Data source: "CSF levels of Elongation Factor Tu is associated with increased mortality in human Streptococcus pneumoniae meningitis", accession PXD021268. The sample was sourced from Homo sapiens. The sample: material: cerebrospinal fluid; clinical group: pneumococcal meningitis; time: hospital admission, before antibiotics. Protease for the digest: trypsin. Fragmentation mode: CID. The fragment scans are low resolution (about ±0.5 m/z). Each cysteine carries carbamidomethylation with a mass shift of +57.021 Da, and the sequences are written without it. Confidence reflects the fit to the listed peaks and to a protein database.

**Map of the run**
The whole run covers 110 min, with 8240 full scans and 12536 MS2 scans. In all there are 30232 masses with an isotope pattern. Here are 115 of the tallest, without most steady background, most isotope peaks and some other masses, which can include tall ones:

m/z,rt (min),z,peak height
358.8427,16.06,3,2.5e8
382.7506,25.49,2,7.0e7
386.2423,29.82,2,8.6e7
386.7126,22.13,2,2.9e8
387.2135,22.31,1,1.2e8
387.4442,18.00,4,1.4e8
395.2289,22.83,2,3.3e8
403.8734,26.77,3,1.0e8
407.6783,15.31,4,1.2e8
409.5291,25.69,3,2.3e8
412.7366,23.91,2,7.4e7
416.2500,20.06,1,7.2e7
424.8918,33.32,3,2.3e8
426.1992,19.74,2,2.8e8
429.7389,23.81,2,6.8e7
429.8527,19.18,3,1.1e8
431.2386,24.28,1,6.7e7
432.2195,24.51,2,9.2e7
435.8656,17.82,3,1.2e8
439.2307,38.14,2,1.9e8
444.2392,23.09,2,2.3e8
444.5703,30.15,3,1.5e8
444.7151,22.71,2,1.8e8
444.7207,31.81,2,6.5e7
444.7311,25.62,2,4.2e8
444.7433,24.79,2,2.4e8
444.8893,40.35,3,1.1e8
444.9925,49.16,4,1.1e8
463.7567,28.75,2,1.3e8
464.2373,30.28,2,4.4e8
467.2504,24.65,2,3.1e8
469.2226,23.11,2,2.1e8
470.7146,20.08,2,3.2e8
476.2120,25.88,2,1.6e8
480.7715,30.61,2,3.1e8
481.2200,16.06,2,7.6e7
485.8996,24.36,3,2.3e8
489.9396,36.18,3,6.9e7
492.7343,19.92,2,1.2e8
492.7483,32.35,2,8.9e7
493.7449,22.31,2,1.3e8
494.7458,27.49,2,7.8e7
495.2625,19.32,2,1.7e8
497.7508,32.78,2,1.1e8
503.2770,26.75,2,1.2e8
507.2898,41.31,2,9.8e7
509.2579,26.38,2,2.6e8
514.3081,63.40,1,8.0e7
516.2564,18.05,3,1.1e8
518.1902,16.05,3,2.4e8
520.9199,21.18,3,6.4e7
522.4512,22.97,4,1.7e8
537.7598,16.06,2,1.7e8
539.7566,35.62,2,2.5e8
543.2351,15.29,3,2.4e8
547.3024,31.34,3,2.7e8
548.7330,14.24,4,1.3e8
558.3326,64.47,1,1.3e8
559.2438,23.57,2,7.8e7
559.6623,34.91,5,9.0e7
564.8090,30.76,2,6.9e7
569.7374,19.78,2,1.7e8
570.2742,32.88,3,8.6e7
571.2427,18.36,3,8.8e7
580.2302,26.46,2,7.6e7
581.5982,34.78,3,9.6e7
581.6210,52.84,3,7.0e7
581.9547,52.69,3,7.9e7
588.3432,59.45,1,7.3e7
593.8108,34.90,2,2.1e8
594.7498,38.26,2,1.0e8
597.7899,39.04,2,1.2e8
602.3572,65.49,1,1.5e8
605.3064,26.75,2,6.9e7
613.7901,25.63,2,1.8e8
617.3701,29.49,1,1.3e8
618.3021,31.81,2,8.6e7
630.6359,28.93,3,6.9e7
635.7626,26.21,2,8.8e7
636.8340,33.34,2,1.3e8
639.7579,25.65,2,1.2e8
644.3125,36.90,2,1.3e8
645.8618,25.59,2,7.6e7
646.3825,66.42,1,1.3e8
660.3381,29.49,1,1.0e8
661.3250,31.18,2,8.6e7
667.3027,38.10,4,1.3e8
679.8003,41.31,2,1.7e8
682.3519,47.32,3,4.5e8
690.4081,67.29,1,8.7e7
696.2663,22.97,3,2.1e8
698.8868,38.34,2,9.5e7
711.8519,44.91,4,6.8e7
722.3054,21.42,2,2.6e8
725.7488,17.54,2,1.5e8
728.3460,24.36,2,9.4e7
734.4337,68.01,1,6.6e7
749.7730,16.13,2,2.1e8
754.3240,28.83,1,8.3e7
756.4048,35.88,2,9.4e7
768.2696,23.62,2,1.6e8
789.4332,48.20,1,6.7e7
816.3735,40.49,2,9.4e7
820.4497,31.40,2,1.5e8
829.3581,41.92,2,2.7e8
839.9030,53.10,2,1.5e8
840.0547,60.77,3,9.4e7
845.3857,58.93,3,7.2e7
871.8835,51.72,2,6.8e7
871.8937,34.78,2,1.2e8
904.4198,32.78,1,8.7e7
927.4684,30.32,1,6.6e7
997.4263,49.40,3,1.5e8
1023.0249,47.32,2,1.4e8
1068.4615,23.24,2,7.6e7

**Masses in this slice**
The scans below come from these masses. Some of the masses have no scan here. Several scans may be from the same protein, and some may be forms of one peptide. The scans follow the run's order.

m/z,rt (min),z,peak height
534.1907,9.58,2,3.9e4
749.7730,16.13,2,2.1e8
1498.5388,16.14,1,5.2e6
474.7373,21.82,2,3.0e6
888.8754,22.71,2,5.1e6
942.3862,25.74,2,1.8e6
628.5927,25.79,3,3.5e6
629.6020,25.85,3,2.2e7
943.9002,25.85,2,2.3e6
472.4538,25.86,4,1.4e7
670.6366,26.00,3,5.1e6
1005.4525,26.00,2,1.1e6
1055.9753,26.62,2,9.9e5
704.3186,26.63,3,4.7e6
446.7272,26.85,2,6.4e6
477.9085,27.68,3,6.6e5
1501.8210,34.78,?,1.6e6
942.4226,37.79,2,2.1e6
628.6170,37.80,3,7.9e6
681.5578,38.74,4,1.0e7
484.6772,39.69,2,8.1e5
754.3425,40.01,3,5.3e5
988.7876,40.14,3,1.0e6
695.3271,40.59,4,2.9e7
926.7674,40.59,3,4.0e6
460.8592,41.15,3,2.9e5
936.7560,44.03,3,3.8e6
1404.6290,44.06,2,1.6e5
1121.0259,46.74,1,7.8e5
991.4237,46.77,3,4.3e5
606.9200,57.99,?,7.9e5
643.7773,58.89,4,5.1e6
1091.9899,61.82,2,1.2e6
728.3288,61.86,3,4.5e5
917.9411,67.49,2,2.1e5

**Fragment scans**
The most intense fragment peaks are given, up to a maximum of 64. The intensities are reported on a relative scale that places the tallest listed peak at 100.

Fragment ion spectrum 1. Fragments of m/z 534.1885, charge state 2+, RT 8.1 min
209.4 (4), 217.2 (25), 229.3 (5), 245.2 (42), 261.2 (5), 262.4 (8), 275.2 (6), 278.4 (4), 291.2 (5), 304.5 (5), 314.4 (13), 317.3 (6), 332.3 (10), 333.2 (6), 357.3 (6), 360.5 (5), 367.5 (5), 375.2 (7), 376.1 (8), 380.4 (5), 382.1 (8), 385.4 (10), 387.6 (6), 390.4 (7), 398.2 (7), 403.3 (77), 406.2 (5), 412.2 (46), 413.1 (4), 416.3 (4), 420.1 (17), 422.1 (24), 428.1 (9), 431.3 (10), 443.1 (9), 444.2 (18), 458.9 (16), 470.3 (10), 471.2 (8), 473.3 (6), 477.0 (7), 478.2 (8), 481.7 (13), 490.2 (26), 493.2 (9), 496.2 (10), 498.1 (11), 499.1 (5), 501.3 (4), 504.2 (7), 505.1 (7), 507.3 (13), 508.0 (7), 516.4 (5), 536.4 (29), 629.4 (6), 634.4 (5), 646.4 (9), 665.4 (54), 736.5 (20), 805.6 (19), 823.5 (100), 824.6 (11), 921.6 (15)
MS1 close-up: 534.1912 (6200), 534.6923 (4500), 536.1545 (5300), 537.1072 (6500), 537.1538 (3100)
Proposed sequence: DESAENCDK
Posterior probability: 0.99
Protein: Albumin (ALB, P02768)
Annotation:
* 217.2 = a2
* 245.2 = b2
* 262.4 = y2
* 314.4 = b3-H2O
* 332.3 = b3
* 385.4 = b4-H2O
* 403.3 = b4
* 412.2 = y7 2+
* 477.0 = y8 2+
* 536.4 = y4
* 629.4 = b6-NH3
* 646.4 = b6
* 665.4 = y5
* 736.5 = y6
* 823.5 = y7
* 824.6 = y7 iso1

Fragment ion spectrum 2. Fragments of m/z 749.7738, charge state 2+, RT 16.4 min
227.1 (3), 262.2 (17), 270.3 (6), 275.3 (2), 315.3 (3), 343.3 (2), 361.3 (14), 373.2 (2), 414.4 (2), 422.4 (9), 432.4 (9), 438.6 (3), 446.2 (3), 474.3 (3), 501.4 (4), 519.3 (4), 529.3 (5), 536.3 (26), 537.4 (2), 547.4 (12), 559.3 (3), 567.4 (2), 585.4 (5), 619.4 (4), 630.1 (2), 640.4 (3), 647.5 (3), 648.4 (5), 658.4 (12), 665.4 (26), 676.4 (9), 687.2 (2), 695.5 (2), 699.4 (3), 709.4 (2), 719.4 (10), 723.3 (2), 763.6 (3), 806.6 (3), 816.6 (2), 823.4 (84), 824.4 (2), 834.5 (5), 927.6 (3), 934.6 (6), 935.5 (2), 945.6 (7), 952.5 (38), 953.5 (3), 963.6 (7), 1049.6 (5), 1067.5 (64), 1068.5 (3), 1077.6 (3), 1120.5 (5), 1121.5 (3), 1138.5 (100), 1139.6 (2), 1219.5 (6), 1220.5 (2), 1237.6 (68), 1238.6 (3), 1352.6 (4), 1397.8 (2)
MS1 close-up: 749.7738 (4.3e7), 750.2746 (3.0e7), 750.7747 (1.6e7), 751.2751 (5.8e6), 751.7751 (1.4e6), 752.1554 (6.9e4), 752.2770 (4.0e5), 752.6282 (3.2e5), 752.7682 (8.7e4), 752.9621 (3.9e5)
Against scan 1, this peptide measures about 431.17 Da heavier. Shared peaks include scan 1's y4, y5 and y7. Shifted by that mass: scan 1's b2 to 676.4 (b6 here), b4 to 834.5 (b8 here), b6 to 1077.6 (b10 here).
Proposed sequence: TCVADESAENCDK
Posterior probability: 0.99
Protein: Albumin (ALB, P02768)
Annotation:
* 262.2 = b2 or y2
* 343.3 = b3-H2O
* 361.3 = b3
* 414.4 = b4-H2O
* 422.4 = y3
* 432.4 = b4
* 529.3 = b5-H2O
* 536.3 = y4
* 537.4 = y4 iso1
* 547.4 = b5
* 619.4 = y11 2+
* 647.5 = y5-H2O
* 658.4 = b6-H2O
* 665.4 = y5
* 676.4 = b6
* 699.4 = y12 2+
* 719.4 = y6-NH3
* 823.4 = y7
* 824.4 = y7 iso1
* 834.5 = b8
* 934.6 = y8-H2O
* 945.6 = b9-H2O
* 952.5 = y8
* 953.5 = y8 iso1
* 963.6 = b9
* 1067.5 = y9
* 1068.5 = y9 iso1
* 1077.6 = b10
* 1120.5 = y10-H2O
* 1138.5 = y10
* 1139.6 = y10 iso1
* 1237.6 = y11
* 1238.6 = y11 iso1
* 1352.6 = b12

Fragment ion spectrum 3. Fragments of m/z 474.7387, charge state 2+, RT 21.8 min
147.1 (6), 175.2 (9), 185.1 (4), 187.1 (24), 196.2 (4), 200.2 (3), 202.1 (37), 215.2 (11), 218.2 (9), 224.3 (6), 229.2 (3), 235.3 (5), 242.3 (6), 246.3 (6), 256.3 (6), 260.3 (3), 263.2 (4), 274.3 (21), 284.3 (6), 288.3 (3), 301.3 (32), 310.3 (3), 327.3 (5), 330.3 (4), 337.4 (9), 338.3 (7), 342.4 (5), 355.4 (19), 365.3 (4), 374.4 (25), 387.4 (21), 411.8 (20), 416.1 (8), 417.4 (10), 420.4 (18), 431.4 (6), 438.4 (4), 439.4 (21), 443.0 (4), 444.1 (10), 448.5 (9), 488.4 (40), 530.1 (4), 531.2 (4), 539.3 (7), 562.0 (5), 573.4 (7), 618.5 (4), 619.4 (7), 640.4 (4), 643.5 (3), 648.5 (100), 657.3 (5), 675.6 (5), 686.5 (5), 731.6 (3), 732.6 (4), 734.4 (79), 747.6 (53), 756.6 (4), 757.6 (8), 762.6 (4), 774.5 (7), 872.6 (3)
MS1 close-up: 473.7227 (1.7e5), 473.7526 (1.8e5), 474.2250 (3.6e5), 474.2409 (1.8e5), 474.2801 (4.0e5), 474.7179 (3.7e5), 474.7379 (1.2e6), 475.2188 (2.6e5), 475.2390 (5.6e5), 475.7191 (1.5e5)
Proposed sequence: SNVCTLVR
Posterior probability: 0.99
Protein: Neutrophil elastase (ELANE, P08246)
Annotation:
* 175.2 = y1
* 185.1 = b2-NH3
* 202.1 = b2
* 256.3 = y2-H2O
* 274.3 = y2
* 284.3 = b3-NH3
* 301.3 = b3
* 374.4 = y6 2+
* 387.4 = y3
* 431.4 = y7 2+
* 488.4 = y4
* 648.5 = y5
* 747.6 = y6
* 774.5 = b7

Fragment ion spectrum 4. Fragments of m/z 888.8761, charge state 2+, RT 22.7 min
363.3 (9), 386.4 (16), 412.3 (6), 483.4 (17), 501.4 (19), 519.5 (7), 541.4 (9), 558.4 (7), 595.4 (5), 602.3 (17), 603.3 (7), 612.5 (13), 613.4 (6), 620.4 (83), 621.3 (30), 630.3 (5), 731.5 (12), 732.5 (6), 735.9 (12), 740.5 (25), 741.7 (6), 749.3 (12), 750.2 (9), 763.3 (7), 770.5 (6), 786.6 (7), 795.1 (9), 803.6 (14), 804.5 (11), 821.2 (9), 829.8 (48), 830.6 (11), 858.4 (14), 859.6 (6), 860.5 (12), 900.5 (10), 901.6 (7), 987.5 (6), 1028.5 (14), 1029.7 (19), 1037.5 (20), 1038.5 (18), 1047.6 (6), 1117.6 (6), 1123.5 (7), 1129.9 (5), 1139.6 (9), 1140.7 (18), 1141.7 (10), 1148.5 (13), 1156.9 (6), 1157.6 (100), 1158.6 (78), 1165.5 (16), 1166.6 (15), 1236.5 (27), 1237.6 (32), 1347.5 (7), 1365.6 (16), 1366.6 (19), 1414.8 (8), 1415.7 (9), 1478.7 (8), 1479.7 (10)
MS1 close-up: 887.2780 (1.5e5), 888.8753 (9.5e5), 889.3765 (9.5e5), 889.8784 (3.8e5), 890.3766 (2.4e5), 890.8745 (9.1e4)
Proposed sequence: VAQLEAQCQEPCKDT
Posterior probability: 0.99
Protein: Fibrinogen gamma chain (FGG, P02679)
Annotation:
* 363.3 = y3
* 412.3 = b4
* 519.5 = y8 2+
* 541.4 = b5
* 595.4 = b6-NH3
* 602.3 = y5-H2O
* 612.5 = b6
* 613.4 = b6 iso1
* 620.4 = y5
* 621.3 = y5 iso1
* 740.5 = b7
* 749.3 = y6
* 795.1 = y13-H2O 2+
* 829.8 = b14 2+
* 900.5 = b8
* 901.6 = b8 iso1
* 1028.5 = b9
* 1037.5 = y8
* 1139.6 = b10-H2O
* 1148.5 = y9-NH3
* 1157.6 = b10
* 1158.6 = b10 iso1
* 1165.5 = y9
* 1166.6 = y9 iso1
* 1236.5 = y10
* 1237.6 = b11-NH3
* 1347.5 = y11-H2O
* 1365.6 = y11
* 1414.8 = b12
* 1415.7 = b12 iso1
* 1478.7 = y12

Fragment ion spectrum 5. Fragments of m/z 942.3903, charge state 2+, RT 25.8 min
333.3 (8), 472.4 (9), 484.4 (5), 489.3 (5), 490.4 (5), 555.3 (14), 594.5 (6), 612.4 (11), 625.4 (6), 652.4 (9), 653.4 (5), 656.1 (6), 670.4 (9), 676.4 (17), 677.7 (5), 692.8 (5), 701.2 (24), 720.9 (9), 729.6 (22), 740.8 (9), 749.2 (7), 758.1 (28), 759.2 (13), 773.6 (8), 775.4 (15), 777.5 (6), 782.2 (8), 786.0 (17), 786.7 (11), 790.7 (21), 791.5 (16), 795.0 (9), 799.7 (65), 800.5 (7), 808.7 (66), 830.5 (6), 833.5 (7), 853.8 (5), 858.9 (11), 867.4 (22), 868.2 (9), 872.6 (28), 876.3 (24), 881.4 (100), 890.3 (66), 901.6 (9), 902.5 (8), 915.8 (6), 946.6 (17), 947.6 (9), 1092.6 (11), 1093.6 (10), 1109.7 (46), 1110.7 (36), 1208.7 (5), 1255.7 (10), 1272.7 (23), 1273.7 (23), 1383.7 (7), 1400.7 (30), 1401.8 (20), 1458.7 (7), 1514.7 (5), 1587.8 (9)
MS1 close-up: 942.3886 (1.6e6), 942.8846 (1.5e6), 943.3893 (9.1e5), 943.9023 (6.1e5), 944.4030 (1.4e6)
Proposed sequence: CHAGHLNGVYYQGGTYS
Posterior probability: 0.99
Protein: Fibrinogen gamma chain (FGG, P02679)
Annotation:
* 484.4 = y5
* 594.5 = y6-H2O
* 612.4 = y6
* 676.4 = b6
* 758.1 = b14 2+
* 775.4 = y7
* 808.7 = b15 2+
* 830.5 = b8-NH3
* 890.3 = b16 2+
* 946.6 = b9
* 947.6 = b9 iso1
* 1092.6 = b10-NH3
* 1109.7 = b10
* 1110.7 = b10 iso1
* 1208.7 = y11
* 1255.7 = b11-NH3
* 1272.7 = b11
* 1273.7 = b11 iso1
* 1383.7 = b12-NH3
* 1400.7 = b12
* 1401.8 = b12 iso1
* 1458.7 = y13
* 1514.7 = b14

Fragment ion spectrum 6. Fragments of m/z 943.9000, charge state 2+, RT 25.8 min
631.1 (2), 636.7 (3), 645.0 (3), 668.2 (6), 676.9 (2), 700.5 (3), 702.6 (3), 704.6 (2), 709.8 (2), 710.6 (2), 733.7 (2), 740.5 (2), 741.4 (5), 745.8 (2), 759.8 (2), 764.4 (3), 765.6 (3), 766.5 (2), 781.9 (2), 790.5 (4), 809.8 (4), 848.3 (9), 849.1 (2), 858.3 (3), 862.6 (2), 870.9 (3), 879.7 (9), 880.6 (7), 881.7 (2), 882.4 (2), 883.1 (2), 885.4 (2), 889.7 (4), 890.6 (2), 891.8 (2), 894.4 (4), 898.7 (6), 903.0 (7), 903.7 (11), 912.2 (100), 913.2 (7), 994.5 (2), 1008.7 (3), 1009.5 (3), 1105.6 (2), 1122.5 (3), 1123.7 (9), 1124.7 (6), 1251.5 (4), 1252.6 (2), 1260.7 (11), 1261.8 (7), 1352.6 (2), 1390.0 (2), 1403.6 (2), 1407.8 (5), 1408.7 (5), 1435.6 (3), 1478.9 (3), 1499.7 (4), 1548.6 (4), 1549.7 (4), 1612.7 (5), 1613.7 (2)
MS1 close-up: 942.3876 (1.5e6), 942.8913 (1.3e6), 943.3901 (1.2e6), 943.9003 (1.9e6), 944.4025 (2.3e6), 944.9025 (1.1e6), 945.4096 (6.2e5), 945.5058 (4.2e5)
Proposed sequence: M[+15.9949]CTAFHDNEETFLKK
Posterior probability: 0.99
Protein: Albumin (ALB, P02768)
Annotation:
* 764.4 = b6
* 790.5 = y13 2+
* 1008.7 = y8
* 1122.5 = b9
* 1123.7 = y9
* 1124.7 = y9 iso1
* 1251.5 = b10
* 1252.6 = b10 iso1
* 1260.7 = y10
* 1261.8 = y10 iso1
* 1352.6 = b11
* 1407.8 = y11
* 1408.7 = y11 iso1
* 1478.9 = y12
* 1499.7 = b12
* 1612.7 = b13
* 1613.7 = b13 iso1

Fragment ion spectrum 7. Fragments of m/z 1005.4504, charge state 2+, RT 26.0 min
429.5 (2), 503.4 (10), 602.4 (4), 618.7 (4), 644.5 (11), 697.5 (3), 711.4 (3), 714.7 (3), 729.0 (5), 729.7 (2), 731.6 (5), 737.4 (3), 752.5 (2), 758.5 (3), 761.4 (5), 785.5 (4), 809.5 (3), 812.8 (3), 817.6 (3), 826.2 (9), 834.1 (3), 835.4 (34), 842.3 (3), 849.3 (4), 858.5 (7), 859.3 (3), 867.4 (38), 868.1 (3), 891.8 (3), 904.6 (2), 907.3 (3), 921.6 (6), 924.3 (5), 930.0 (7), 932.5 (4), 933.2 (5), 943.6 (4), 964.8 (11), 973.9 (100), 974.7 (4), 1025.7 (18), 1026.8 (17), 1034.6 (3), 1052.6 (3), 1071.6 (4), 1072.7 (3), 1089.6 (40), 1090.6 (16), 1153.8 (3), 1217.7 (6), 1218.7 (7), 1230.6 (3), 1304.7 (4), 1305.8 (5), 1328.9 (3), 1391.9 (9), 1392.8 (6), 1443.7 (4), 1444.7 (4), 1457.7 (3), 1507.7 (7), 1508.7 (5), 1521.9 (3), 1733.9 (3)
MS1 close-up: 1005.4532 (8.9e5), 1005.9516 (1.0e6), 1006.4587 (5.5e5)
Proposed sequence: YNPDESSKPNM[+15.9949]IDAATLK
Posterior probability: 0.98
Protein: Fibrinogen gamma chain (FGG, P02679)
Annotation:
* 503.4 = y5
* 602.4 = b5-NH3
* 714.7 = y7-NH3
* 731.6 = y7
* 867.4 = y16 2+
* 904.6 = b8-NH3
* 921.6 = b8
* 1071.6 = y10-H2O
* 1089.6 = y10
* 1090.6 = y10 iso1
* 1217.7 = y11
* 1304.7 = y12
* 1391.9 = y13
* 1507.7 = b13
* 1508.7 = b13 iso1
* 1733.9 = b16-NH3

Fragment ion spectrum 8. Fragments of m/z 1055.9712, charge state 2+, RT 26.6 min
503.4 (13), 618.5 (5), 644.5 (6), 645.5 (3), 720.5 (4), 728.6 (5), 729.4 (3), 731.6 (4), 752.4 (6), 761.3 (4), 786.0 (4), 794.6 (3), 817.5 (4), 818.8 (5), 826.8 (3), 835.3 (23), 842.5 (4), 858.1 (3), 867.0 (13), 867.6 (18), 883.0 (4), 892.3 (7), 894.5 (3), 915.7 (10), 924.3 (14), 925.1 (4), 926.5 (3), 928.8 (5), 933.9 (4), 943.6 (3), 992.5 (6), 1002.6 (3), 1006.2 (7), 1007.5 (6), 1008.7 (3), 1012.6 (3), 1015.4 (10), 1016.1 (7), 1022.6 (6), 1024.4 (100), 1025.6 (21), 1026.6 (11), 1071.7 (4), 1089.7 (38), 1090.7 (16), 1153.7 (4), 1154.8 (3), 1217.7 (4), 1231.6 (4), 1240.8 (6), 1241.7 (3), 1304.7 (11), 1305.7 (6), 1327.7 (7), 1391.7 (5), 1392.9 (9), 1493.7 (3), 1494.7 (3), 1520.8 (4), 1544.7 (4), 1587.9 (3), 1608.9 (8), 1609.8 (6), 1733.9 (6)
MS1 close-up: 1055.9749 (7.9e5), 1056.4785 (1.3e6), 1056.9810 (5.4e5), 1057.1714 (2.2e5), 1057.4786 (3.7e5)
Relative to scan 7, this peptide measures about 101.04 Da heavier. The peaks in common include that scan's y5, y7, y10, y11, y12 and y13. Moved by the same mass: scan 7's b8 to 1022.6 (b9 here), b13 to 1608.9 (b14 here).
Proposed sequence: TYNPDESSKPNM[+15.9949]IDAATLK
Posterior probability: 0.99
Protein: Fibrinogen gamma chain (FGG, P02679)
Annotation:
* 503.4 = y5
* 618.5 = y6
* 720.5 = b6
* 731.6 = y7
* 867.0 = y16 2+ or b16-H2O 2+
* 894.5 = b8
* 924.3 = y17 2+
* 992.5 = y9
* 1022.6 = b9
* 1071.7 = y10-H2O
* 1089.7 = y10
* 1090.7 = y10 iso1
* 1217.7 = y11
* 1304.7 = y12
* 1305.7 = y12 iso1
* 1391.7 = y13
* 1493.7 = b13
* 1494.7 = b13 iso1
* 1520.8 = y14
* 1608.9 = b14
* 1609.8 = b14 iso1
* 1733.9 = b16-NH3

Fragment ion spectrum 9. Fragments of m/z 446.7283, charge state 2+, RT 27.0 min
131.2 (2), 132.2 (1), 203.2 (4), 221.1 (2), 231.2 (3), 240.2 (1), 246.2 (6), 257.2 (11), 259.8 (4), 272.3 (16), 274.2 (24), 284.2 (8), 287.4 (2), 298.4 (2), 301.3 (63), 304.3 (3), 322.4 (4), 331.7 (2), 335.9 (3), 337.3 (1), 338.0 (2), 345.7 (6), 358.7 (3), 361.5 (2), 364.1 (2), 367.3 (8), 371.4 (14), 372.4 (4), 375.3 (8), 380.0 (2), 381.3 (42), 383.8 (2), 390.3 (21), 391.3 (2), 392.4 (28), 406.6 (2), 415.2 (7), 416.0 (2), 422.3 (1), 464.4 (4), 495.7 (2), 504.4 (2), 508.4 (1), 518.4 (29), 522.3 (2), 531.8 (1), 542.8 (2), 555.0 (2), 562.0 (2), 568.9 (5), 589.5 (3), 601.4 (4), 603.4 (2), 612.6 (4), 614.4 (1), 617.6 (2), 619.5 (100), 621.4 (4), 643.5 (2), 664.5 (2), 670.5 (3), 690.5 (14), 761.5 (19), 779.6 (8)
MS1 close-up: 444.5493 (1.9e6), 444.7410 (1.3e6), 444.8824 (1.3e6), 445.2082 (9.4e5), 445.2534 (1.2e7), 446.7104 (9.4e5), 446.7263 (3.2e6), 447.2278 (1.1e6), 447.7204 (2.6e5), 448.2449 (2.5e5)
Proposed sequence: ICTFVPR
Posterior probability: 0.98
Protein: Myeloblastin (PRTN3, P24158)
Annotation:
* 246.2 = a2
* 257.2 = b2-NH3
* 259.8 = y4 2+
* 272.3 = y2
* 274.2 = b2
* 301.3 = y5-H2O 2+
* 371.4 = y3
* 372.4 = y3 iso1
* 375.3 = b3
* 381.3 = y6-H2O 2+
* 390.3 = y6 2+
* 518.4 = y4
* 601.4 = y5-H2O
* 619.5 = y5
* 621.4 = b5
* 690.5 = a6
* 761.5 = y6-H2O
* 779.6 = y6

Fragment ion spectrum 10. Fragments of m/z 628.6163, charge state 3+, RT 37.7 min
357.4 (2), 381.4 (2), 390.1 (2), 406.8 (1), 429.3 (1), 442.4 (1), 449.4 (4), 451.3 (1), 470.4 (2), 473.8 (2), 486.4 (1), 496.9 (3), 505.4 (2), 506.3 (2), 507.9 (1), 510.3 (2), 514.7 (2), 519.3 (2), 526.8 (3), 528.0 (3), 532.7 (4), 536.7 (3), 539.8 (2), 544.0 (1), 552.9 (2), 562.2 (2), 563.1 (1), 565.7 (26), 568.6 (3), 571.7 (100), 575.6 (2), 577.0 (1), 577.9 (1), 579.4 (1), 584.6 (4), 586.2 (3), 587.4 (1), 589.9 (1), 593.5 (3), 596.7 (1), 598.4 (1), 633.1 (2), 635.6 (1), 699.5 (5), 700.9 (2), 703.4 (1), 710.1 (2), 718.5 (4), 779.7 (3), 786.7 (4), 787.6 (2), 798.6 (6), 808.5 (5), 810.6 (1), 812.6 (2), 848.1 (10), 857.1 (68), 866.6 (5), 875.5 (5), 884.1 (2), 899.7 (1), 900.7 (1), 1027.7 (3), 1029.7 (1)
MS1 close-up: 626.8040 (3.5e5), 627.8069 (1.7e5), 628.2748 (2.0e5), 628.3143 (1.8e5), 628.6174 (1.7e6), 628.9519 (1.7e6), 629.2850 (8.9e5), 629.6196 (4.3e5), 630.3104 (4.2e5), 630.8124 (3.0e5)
Proposed sequence: GNPGSHFCGGTLIHPSFV
Posterior probability: 0.99
Protein: Myeloblastin (PRTN3, P24158)
Annotation:
* 449.4 = y4
* 565.7 = y16-H2O 3+
* 571.7 = y16 3+
* 593.5 = b12 2+
* 699.5 = y6
* 718.5 = b14 2+
* 808.5 = y15 2+
* 812.6 = y7
* 848.1 = y16-H2O 2+
* 857.1 = y16 2+
* 884.1 = b17 2+
* 1027.7 = y10

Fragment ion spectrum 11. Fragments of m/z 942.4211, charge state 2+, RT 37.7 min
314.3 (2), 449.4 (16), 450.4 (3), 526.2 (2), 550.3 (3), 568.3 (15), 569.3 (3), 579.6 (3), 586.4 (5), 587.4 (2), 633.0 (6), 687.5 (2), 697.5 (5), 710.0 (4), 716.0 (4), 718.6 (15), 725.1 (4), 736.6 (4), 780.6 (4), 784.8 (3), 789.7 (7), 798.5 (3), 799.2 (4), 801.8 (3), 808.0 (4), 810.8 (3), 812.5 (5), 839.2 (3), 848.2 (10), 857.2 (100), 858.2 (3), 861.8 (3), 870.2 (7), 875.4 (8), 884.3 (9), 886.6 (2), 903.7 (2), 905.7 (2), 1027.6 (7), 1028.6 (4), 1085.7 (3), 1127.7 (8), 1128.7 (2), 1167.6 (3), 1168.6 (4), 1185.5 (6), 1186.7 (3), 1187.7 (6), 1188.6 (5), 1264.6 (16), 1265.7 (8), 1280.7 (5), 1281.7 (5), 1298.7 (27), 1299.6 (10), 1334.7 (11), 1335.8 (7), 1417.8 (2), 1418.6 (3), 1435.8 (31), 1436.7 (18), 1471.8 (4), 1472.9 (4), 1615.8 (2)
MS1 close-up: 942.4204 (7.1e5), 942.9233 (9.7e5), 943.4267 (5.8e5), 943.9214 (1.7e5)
The same neutral mass as scan 10, in a different charge state and at about the same time. The peaks in common include that scan's b14 2+, b17 2+, y4, y7, y10 and y16 2+.
Proposed sequence: GNPGSHFCGGTLIHPSFV
Posterior probability: 0.99
Protein: Myeloblastin (PRTN3, P24158)
Annotation:
* 449.4 = y4
* 450.4 = y4 iso1
* 550.3 = b6
* 568.3 = y5-H2O
* 586.4 = y5
* 587.4 = y5 iso1
* 697.5 = b7
* 718.6 = b14 2+
* 812.5 = y7
* 848.2 = y16-H2O 2+
* 857.2 = y16 2+
* 884.3 = b17 2+
* 1027.6 = y10
* 1028.6 = y10 iso1
* 1167.6 = b12-H2O
* 1168.6 = b12-NH3
* 1185.5 = b12
* 1186.7 = b12 iso1
* 1187.7 = y11
* 1188.6 = y11 iso1
* 1280.7 = b13-H2O
* 1298.7 = b13
* 1299.6 = b13 iso1
* 1334.7 = y12
* 1335.8 = y12 iso1
* 1417.8 = b14-H2O
* 1418.6 = b14-NH3
* 1435.8 = b14
* 1436.7 = b14 iso1
* 1471.8 = y13
* 1472.9 = y13 iso1
* 1615.8 = y15

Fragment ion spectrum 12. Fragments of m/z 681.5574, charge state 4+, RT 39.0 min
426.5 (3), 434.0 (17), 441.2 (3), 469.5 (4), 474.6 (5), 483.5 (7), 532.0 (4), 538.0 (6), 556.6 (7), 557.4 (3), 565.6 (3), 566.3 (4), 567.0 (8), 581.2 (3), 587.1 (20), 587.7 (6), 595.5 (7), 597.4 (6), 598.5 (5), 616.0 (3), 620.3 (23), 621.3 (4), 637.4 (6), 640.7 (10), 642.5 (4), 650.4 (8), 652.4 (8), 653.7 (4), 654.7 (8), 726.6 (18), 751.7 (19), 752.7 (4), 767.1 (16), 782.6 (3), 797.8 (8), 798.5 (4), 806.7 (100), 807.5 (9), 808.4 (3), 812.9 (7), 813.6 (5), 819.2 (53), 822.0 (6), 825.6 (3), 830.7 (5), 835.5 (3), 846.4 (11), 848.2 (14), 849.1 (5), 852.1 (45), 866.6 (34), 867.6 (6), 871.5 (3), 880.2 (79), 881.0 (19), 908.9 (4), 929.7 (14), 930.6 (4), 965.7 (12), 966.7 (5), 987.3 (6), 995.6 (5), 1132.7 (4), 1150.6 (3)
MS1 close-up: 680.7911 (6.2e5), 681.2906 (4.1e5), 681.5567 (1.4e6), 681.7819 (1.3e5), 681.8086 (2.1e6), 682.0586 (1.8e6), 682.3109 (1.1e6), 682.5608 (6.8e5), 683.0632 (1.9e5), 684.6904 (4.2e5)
Proposed sequence: unidentified

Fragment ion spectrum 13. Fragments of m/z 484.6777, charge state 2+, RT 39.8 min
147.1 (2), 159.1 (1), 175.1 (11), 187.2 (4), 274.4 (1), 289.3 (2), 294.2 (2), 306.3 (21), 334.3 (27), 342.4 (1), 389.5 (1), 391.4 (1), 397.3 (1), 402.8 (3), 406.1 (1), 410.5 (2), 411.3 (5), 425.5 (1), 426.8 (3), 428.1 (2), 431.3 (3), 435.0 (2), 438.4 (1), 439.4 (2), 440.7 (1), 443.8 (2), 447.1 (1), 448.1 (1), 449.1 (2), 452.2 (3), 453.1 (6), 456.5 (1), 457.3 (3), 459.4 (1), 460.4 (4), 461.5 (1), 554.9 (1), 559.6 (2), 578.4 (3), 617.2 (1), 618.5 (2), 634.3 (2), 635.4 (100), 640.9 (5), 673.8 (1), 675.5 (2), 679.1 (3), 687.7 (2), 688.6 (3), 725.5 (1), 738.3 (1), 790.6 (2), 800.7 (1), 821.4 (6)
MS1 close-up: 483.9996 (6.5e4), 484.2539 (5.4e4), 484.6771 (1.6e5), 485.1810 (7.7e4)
Proposed sequence: FWGFHDC
Posterior probability: 0.99
Protein: CD5 antigen-like (CD5L, O43866)
Annotation:
* 306.3 = a2
* 334.3 = b2
* 411.3 = y6 2+
* 431.3 = y3
* 578.4 = y4
* 635.4 = y5
* 675.5 = b5
* 821.4 = y6

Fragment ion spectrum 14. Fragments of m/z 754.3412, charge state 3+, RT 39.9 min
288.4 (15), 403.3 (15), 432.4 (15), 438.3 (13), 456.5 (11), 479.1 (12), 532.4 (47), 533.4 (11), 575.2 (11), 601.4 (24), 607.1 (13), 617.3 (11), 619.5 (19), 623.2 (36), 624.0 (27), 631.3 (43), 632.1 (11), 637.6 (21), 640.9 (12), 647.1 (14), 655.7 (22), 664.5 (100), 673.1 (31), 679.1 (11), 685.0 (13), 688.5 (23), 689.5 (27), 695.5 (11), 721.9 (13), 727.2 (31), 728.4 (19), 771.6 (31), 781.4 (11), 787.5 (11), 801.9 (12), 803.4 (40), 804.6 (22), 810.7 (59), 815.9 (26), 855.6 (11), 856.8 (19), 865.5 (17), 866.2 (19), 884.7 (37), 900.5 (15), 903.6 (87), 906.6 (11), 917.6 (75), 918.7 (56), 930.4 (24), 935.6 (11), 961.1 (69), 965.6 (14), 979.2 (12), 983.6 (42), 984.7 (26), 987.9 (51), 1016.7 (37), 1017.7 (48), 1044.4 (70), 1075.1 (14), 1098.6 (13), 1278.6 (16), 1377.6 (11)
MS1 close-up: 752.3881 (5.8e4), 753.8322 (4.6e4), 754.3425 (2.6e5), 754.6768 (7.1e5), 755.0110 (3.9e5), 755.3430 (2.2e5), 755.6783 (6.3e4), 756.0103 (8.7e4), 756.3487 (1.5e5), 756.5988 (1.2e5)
Proposed sequence: KDQQEAALVDM[+15.9949]VNDGVEDLR
Posterior probability: 0.99
Protein: Glutathione S-transferase P (GSTP1, P09211)
Annotation:
* 288.4 = y2
* 403.3 = y3
* 532.4 = y4
* 533.4 = y4 iso1
* 601.4 = a5
* 623.2 = b11 2+
* 631.3 = y5
* 673.1 = b12 2+
* 688.5 = y6
* 689.5 = y12 2+
* 771.6 = b7
* 781.4 = y14 2+
* 787.5 = b14 2+
* 803.4 = y7
* 804.6 = y7 iso1
* 815.9 = b15 2+
* 865.5 = b16 2+
* 884.7 = b8
* 900.5 = y8-NH3
* 917.6 = y8
* 918.7 = y8 iso1
* 930.4 = b17 2+
* 965.6 = b9-H2O
* 983.6 = b9
* 984.7 = b9 iso1
* 987.9 = b18 2+
* 1016.7 = y9
* 1044.4 = b19 2+
* 1098.6 = b10
* 1278.6 = y11
* 1377.6 = y12

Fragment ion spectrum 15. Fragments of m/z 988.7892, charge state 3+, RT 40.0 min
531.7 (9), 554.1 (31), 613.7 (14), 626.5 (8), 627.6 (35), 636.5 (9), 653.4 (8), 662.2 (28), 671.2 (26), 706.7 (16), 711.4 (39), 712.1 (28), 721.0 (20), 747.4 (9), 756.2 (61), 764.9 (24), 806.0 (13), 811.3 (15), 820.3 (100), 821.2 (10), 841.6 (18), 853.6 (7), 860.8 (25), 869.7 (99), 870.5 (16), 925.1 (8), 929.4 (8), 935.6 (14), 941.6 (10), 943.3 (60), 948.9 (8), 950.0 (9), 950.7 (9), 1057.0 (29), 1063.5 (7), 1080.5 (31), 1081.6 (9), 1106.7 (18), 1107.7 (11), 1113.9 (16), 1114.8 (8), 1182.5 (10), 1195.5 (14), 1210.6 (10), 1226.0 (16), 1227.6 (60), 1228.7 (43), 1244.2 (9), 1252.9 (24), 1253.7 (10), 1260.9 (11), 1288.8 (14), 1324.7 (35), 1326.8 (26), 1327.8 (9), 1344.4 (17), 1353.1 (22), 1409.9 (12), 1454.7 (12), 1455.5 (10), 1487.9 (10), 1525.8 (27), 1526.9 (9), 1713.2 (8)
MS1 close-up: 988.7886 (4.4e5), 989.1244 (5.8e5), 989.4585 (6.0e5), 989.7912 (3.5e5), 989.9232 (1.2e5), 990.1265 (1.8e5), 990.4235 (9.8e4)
Proposed sequence: RTQEPTQQHFSVAQVFLNNYDAENK
Posterior probability: 0.99
Protein: Myeloblastin (PRTN3, P24158)
Annotation:
* 554.1 = b9 2+
* 627.6 = b10 2+
* 671.2 = b11 2+
* 711.4 = b12-H2O 2+
* 756.2 = b13 2+
* 820.3 = b14 2+
* 841.6 = b7
* 853.6 = y7
* 860.8 = y22 3+ or b15-H2O 2+
* 869.7 = b15 2+
* 943.3 = b16 2+
* 1057.0 = b18 2+
* 1063.5 = y9-NH3
* 1080.5 = y9
* 1081.6 = y9 iso1
* 1106.7 = b9
* 1107.7 = b9 iso1
* 1113.9 = b19 2+
* 1195.5 = b20 2+
* 1210.6 = y10-NH3
* 1226.0 = y21 2+
* 1227.6 = y10
* 1228.7 = y10 iso1
* 1252.9 = b21 2+
* 1326.8 = y11
* 1327.8 = y11 iso1
* 1409.9 = b24 2+
* 1454.7 = y12
* 1455.5 = y12 iso1
* 1525.8 = y13
* 1526.9 = y13 iso1

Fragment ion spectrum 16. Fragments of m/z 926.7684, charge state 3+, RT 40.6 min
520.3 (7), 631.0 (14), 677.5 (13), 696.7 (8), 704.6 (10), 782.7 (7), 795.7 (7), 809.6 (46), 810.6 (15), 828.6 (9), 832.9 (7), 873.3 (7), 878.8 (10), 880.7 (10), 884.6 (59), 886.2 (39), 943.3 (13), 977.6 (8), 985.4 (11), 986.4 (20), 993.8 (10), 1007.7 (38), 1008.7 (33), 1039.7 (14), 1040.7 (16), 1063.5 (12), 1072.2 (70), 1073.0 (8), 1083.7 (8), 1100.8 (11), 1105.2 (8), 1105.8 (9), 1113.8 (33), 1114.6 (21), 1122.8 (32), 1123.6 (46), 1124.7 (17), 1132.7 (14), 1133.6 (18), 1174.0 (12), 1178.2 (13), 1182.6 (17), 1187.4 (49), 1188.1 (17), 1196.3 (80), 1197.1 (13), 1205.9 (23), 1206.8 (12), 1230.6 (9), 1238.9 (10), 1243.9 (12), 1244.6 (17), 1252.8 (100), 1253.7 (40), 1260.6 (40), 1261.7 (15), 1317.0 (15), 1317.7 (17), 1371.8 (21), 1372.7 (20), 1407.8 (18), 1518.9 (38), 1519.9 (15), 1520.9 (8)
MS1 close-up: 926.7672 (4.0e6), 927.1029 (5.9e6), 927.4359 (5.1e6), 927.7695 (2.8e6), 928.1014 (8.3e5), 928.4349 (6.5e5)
Relative to scan 6, the neutral mass is about 891.50 Da heavier. Recurring here: that scan's y9, y10 and y11.
Proposed sequence: LVRPEVDVMCTAFHDNEETFLKK
Posterior probability: 0.99
Protein: Albumin (ALB, P02768)
Annotation:
* 520.3 = b9 2+
* 631.0 = y10 2+
* 677.5 = b12-H2O 2+ or b6-NH3
* 704.6 = y11 2+
* 809.6 = b7
* 810.6 = b7 iso1
* 828.6 = b14 2+
* 886.2 = b15 2+
* 943.3 = b16 2+
* 1007.7 = b17 2+
* 1039.7 = b9
* 1072.2 = b18 2+
* 1083.7 = y18-H2O 2+
* 1113.8 = b19-H2O 2+
* 1122.8 = b19 2+
* 1123.6 = y9
* 1124.7 = y9 iso1
* 1182.6 = b10-NH3
* 1187.4 = b20-H2O 2+
* 1196.3 = b20 2+
* 1205.9 = y20 2+
* 1243.9 = b21-H2O 2+
* 1252.8 = b21 2+
* 1260.6 = y10
* 1261.7 = y10 iso1
* 1317.0 = b22 2+
* 1371.8 = b12
* 1372.7 = b12 iso1
* 1407.8 = y11
* 1518.9 = b13
* 1519.9 = b13 iso1

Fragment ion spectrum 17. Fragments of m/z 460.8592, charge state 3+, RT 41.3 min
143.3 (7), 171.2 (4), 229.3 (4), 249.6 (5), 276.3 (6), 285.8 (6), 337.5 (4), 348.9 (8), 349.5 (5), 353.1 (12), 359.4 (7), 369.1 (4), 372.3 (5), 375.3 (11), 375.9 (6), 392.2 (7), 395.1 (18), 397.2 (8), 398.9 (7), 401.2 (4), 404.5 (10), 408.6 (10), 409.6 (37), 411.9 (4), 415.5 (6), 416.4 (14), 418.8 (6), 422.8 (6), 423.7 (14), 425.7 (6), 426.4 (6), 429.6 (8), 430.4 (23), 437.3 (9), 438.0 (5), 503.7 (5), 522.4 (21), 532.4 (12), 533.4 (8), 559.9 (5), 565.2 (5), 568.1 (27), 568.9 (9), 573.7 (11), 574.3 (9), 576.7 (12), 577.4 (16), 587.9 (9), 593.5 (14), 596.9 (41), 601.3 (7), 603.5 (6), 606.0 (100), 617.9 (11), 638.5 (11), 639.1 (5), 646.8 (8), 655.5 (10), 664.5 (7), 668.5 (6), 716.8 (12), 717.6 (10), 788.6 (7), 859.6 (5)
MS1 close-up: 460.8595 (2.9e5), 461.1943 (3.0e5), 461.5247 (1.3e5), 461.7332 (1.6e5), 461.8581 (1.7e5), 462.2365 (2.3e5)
Proposed sequence: no confident match

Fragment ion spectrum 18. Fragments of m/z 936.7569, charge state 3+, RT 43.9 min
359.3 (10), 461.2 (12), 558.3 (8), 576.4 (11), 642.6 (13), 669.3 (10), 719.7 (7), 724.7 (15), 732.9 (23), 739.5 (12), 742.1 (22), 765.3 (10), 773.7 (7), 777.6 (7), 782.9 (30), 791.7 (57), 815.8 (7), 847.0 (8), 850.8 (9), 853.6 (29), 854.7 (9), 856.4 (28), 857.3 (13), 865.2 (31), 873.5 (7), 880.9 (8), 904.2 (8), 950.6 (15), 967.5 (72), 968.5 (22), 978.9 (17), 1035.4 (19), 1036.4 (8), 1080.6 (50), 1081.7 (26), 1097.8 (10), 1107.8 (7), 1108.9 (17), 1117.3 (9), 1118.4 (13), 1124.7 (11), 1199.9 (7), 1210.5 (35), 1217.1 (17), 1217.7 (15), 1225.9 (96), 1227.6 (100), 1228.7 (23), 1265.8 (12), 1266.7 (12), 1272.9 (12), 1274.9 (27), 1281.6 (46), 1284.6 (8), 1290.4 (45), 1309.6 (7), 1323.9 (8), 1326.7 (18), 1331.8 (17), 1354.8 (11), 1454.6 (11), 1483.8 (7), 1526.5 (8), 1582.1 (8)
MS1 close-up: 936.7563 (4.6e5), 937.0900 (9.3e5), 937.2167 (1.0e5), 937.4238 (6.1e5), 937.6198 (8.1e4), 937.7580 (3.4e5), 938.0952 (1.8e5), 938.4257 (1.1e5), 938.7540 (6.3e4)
Compared with scan 15, the neutral mass is about 156.10 Da lighter. The peaks in common include scan 15's y7, y9, y10, y11, y12 and y21 2+. Moved by the same mass, divided by the ion's charge: that scan's b9 to 950.6 (b8 here), b14 2+ to 742.1 (b13 2+ here), b15 2+ to 791.7 (b14 2+ here), b16 2+ to 865.2 (b15 2+ here), b18 2+ to 978.9 (b17 2+ here).
Proposed sequence: TQEPTQQHFSVAQVFLNNYDAENK
Posterior probability: 0.99
Protein: Myeloblastin (PRTN3, P24158)
Annotation:
* 359.3 = b3
* 461.2 = y4
* 558.3 = y5-H2O
* 576.4 = y5
* 642.6 = b11 2+
* 732.9 = b13-H2O 2+
* 739.5 = y6
* 742.1 = b13 2+
* 791.7 = b14 2+
* 853.6 = y7
* 854.7 = y7 iso1
* 865.2 = b15 2+
* 950.6 = b8
* 967.5 = y8
* 968.5 = y8 iso1
* 978.9 = b17 2+
* 1080.6 = y9
* 1081.7 = y9 iso1
* 1117.3 = b19 2+
* 1210.5 = b21 2+
* 1225.9 = y21 2+
* 1227.6 = y10
* 1228.7 = y10 iso1
* 1265.8 = b22-H2O 2+ or b11-H2O
* 1274.9 = b22 2+
* 1290.4 = y22 2+
* 1309.6 = y11-NH3
* 1326.7 = y11
* 1331.8 = b23 2+
* 1454.6 = y12

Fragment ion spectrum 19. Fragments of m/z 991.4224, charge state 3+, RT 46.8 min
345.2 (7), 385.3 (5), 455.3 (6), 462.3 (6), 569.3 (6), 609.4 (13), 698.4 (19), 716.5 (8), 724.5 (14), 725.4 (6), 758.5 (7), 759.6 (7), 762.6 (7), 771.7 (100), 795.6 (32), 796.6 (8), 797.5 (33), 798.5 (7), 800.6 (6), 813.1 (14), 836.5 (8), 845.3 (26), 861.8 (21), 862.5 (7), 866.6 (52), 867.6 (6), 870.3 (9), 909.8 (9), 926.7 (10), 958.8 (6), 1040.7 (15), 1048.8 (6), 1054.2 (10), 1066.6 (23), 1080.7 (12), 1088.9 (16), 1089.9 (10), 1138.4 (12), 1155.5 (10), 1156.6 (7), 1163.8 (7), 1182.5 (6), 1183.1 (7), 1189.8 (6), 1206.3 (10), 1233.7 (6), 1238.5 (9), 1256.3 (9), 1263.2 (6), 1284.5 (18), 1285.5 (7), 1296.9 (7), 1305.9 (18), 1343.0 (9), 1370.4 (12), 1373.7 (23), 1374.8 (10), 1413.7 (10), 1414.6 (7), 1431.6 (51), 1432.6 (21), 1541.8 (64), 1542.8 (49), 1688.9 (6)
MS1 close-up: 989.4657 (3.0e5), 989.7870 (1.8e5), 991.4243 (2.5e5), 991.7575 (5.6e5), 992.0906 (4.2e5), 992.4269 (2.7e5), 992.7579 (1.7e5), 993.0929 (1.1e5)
Proposed sequence: SHCIAEVENDEM[+15.9949]PAD[-18.0106]LPSLAADFVESK
Posterior probability: 0.85
Also possible: something else [0.15]
Protein: Albumin (ALB, P02768)
Annotation:
* 345.2 = y3-H2O
* 385.3 = b3
* 462.3 = y4
* 569.3 = b5
* 609.4 = y5
* 698.4 = b6
* 716.5 = b12 2+
* 724.5 = y6
* 725.4 = y6 iso1
* 762.6 = y15-H2O 2+
* 771.7 = y15 2+
* 795.6 = y7
* 796.6 = y7 iso1
* 797.5 = b7
* 798.5 = b7 iso1
* 800.6 = b14 2+
* 845.3 = y16 2+
* 866.6 = y8
* 867.6 = y8 iso1
* 909.8 = y17 2+
* 926.7 = b8
* 1040.7 = b9
* 1054.2 = b19 2+
* 1066.6 = y10
* 1080.7 = b20-H2O 2+
* 1088.9 = y20 2+
* 1138.4 = y21 2+ or b10-NH3
* 1155.5 = b10
* 1156.6 = b10 iso1
* 1163.8 = y11
* 1182.5 = b22 2+
* 1238.5 = y23 2+
* 1256.3 = b23 2+
* 1284.5 = b11
* 1285.5 = b11 iso1
* 1296.9 = b24-H2O 2+
* 1305.9 = b24 2+
* 1370.4 = b25 2+
* 1373.7 = y13
* 1413.7 = b26 2+ or b12-H2O
* 1431.6 = b12
* 1432.6 = b12 iso1
* 1541.8 = y15
* 1542.8 = y15 iso1
* 1688.9 = y16

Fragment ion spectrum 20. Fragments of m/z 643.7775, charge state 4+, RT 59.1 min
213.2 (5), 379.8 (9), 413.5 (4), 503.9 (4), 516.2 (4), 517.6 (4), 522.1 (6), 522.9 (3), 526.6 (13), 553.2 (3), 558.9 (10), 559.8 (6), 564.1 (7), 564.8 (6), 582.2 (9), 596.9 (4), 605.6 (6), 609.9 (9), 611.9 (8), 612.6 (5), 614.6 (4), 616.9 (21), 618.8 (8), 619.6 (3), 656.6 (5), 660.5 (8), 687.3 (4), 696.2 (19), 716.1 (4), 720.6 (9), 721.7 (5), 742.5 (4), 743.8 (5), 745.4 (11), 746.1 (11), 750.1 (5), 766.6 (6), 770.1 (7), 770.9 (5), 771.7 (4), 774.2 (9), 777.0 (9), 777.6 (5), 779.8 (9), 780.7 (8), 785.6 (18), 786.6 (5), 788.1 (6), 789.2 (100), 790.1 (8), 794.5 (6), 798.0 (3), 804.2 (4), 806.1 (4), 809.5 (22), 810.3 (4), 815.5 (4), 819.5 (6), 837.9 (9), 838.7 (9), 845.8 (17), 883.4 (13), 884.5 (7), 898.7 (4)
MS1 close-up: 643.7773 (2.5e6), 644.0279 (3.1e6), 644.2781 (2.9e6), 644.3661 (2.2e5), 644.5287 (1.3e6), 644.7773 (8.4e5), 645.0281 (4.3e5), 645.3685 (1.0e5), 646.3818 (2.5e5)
Proposed sequence: not identified

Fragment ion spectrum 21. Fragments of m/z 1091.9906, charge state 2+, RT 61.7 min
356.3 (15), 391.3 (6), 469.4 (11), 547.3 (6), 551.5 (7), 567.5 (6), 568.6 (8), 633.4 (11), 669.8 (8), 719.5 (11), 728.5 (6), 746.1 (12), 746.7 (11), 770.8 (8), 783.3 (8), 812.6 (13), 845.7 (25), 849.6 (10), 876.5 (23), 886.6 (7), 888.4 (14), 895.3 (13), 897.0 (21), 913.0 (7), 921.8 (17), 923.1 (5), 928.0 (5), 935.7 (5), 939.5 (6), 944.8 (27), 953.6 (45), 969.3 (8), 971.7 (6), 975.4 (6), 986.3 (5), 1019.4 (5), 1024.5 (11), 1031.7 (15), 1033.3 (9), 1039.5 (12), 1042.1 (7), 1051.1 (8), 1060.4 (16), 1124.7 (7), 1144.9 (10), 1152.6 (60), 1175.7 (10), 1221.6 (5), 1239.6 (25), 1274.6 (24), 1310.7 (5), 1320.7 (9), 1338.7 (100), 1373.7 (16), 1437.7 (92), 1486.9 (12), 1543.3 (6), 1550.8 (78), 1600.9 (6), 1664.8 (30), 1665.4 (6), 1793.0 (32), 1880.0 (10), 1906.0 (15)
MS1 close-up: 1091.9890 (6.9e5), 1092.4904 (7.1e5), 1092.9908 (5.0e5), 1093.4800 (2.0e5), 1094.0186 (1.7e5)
Proposed sequence: RM[+15.9949]PCAEDYLSVVLNQLCV
Posterior probability: 0.99
Protein: Albumin (ALB, P02768)
Annotation:
* 391.3 = y3
* 633.4 = y5
* 719.5 = b12 2+
* 728.5 = y6-H2O
* 746.7 = y6
* 845.7 = y7
* 876.5 = b7
* 897.0 = b15 2+
* 944.8 = y8 or b16-H2O 2+
* 953.6 = b16 2+
* 1031.7 = y9
* 1039.5 = b8
* 1124.7 = a9
* 1144.9 = y10
* 1152.6 = b9
* 1221.6 = b10-H2O
* 1239.6 = b10
* 1310.7 = a11
* 1320.7 = b11-H2O
* 1338.7 = b11
* 1437.7 = b12
* 1550.8 = b13
* 1664.8 = b14
* 1793.0 = b15
* 1880.0 = y16
* 1906.0 = b16

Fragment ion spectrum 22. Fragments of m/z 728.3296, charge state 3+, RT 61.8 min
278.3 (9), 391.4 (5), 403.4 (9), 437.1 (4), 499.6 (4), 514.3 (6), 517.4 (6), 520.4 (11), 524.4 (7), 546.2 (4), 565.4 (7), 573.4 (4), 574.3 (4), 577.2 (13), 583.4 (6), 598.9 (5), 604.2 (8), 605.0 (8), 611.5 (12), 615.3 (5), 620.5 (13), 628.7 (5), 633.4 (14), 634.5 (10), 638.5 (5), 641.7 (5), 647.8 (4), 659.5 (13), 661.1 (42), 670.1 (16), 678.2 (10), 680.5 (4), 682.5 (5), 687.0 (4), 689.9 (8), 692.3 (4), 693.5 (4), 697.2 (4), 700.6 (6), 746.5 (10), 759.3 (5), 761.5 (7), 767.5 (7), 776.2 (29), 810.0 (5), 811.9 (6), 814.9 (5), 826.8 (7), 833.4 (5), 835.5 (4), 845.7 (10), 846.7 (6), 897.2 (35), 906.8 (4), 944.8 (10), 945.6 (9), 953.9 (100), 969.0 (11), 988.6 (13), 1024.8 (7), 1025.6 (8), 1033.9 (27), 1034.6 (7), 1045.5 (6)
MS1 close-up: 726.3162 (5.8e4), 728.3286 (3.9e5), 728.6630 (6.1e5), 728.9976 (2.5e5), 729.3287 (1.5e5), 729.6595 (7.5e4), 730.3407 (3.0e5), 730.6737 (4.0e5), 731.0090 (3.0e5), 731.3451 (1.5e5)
The same neutral mass as scan 21, at another charge and at about the same time. Shared peaks include that scan's b15 2+, b16 2+, y3, y5, y6 and y7.
Proposed sequence: RM[+15.9949]PCAEDYLSVVLNQLCV
Posterior probability: 0.98
Protein: Albumin (ALB, P02768)
Annotation:
* 278.3 = y2
* 391.4 = y3
* 520.4 = b8 2+
* 577.2 = b9 2+
* 611.5 = b10-H2O 2+
* 620.5 = b10 2+
* 633.4 = y5
* 661.1 = b11-H2O 2+
* 670.1 = b11 2+
* 746.5 = y6
* 761.5 = b6
* 776.2 = b13 2+
* 845.7 = y7
* 846.7 = y7 iso1
* 897.2 = b15 2+
* 944.8 = y8 or b16-H2O 2+
* 953.9 = b16 2+
* 1033.9 = b17 2+

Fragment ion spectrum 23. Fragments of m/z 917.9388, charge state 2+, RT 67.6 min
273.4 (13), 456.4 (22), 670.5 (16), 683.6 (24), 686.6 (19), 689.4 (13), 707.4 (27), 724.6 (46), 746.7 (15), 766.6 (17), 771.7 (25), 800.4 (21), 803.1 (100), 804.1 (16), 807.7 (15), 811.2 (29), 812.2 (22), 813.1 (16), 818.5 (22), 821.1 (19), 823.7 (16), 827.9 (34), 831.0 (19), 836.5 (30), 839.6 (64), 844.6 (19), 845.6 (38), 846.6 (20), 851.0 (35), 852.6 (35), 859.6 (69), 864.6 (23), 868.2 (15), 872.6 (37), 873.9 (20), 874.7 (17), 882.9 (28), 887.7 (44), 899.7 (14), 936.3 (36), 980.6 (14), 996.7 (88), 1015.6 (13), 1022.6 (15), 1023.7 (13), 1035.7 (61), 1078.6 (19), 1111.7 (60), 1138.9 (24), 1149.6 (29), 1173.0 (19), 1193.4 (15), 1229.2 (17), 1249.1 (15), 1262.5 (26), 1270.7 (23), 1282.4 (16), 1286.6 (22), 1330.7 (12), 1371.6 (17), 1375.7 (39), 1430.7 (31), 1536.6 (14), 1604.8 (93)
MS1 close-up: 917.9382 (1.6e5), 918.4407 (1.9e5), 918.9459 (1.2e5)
Proposed sequence: IFENGYDPVNLLNDIV
Posterior probability: 0.99
Protein: Neutrophil elastase (ELANE, P08246)
Annotation:
* 686.6 = y6
* 707.4 = b6-NH3
* 724.6 = b6
* 800.4 = y7
* 839.6 = b7
* 899.7 = y8
* 936.3 = b8
* 996.7 = y9
* 1035.7 = b9
* 1111.7 = y10
* 1149.6 = b10
* 1262.5 = b11
* 1375.7 = b12
* 1604.8 = b14

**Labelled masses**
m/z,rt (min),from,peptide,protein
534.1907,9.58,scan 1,DESAENCDK,ALB
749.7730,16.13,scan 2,TCVADESAENCDK,ALB
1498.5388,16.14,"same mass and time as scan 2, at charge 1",TCVADESAENCDK,ALB
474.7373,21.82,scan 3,SNVCTLVR,ELANE
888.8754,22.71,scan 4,VAQLEAQCQEPCKDT,FGG
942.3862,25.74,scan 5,CHAGHLNGVYYQGGTYS,FGG
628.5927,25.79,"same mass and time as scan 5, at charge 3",CHAGHLNGVYYQGGTYS,FGG
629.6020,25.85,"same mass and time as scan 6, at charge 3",M[+15.9949]CTAFHDNEETFLKK,ALB
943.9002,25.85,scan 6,M[+15.9949]CTAFHDNEETFLKK,ALB
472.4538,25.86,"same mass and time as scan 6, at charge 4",M[+15.9949]CTAFHDNEETFLKK,ALB
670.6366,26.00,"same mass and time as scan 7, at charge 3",YNPDESSKPNM[+15.9949]IDAATLK,FGG
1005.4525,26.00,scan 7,YNPDESSKPNM[+15.9949]IDAATLK,FGG
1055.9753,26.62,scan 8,TYNPDESSKPNM[+15.9949]IDAATLK,FGG
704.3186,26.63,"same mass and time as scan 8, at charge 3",TYNPDESSKPNM[+15.9949]IDAATLK,FGG
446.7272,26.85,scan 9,ICTFVPR,PRTN3
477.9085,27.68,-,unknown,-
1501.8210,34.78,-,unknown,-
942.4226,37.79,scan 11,GNPGSHFCGGTLIHPSFV,PRTN3
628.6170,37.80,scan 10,GNPGSHFCGGTLIHPSFV,PRTN3
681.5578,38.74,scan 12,unknown,-
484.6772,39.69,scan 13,FWGFHDC,CD5L
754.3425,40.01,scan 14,KDQQEAALVDM[+15.9949]VNDGVEDLR,GSTP1
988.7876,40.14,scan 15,RTQEPTQQHFSVAQVFLNNYDAENK,PRTN3
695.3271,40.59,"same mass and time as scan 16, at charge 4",LVRPEVDVMCTAFHDNEETFLKK,ALB
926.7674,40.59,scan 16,LVRPEVDVMCTAFHDNEETFLKK,ALB
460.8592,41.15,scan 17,unknown,-
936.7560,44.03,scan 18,TQEPTQQHFSVAQVFLNNYDAENK,PRTN3
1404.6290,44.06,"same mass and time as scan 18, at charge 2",TQEPTQQHFSVAQVFLNNYDAENK,PRTN3
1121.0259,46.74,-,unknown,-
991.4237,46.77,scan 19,SHCIAEVENDEM[+15.9949]PAD[-18.0106]LPSLAADFVESK,ALB
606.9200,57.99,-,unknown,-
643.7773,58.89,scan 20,unknown,-
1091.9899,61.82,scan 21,RM[+15.9949]PCAEDYLSVVLNQLCV,ALB
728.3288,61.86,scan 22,RM[+15.9949]PCAEDYLSVVLNQLCV,ALB
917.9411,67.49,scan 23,IFENGYDPVNLLNDIV,ELANE

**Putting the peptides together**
- Scans 1, 2, 6, 16, 19, 21 and 22: 6 peptides of Albumin (ALB, P02768). These scans cover residues 76-88, 139-161, 311-337 and 469-486 of its 609 residues.
- Scans 3 and 23: 2 peptides of Neutrophil elastase (ELANE, P08246). These scans cover residues 104-119 and 184-191 of its 267 residues.
- Scans 4, 5, 7 and 8: 4 peptides of Fibrinogen gamma chain (FGG, P02679). These scans cover residues 93-111, 154-168 and 365-381 of its 453 residues.
- Scans 9, 10, 11, 15 and 18: 4 peptides of Myeloblastin (PRTN3, P24158). These scans cover residues 49-66, 91-115 and 187-193 of its 256 residues.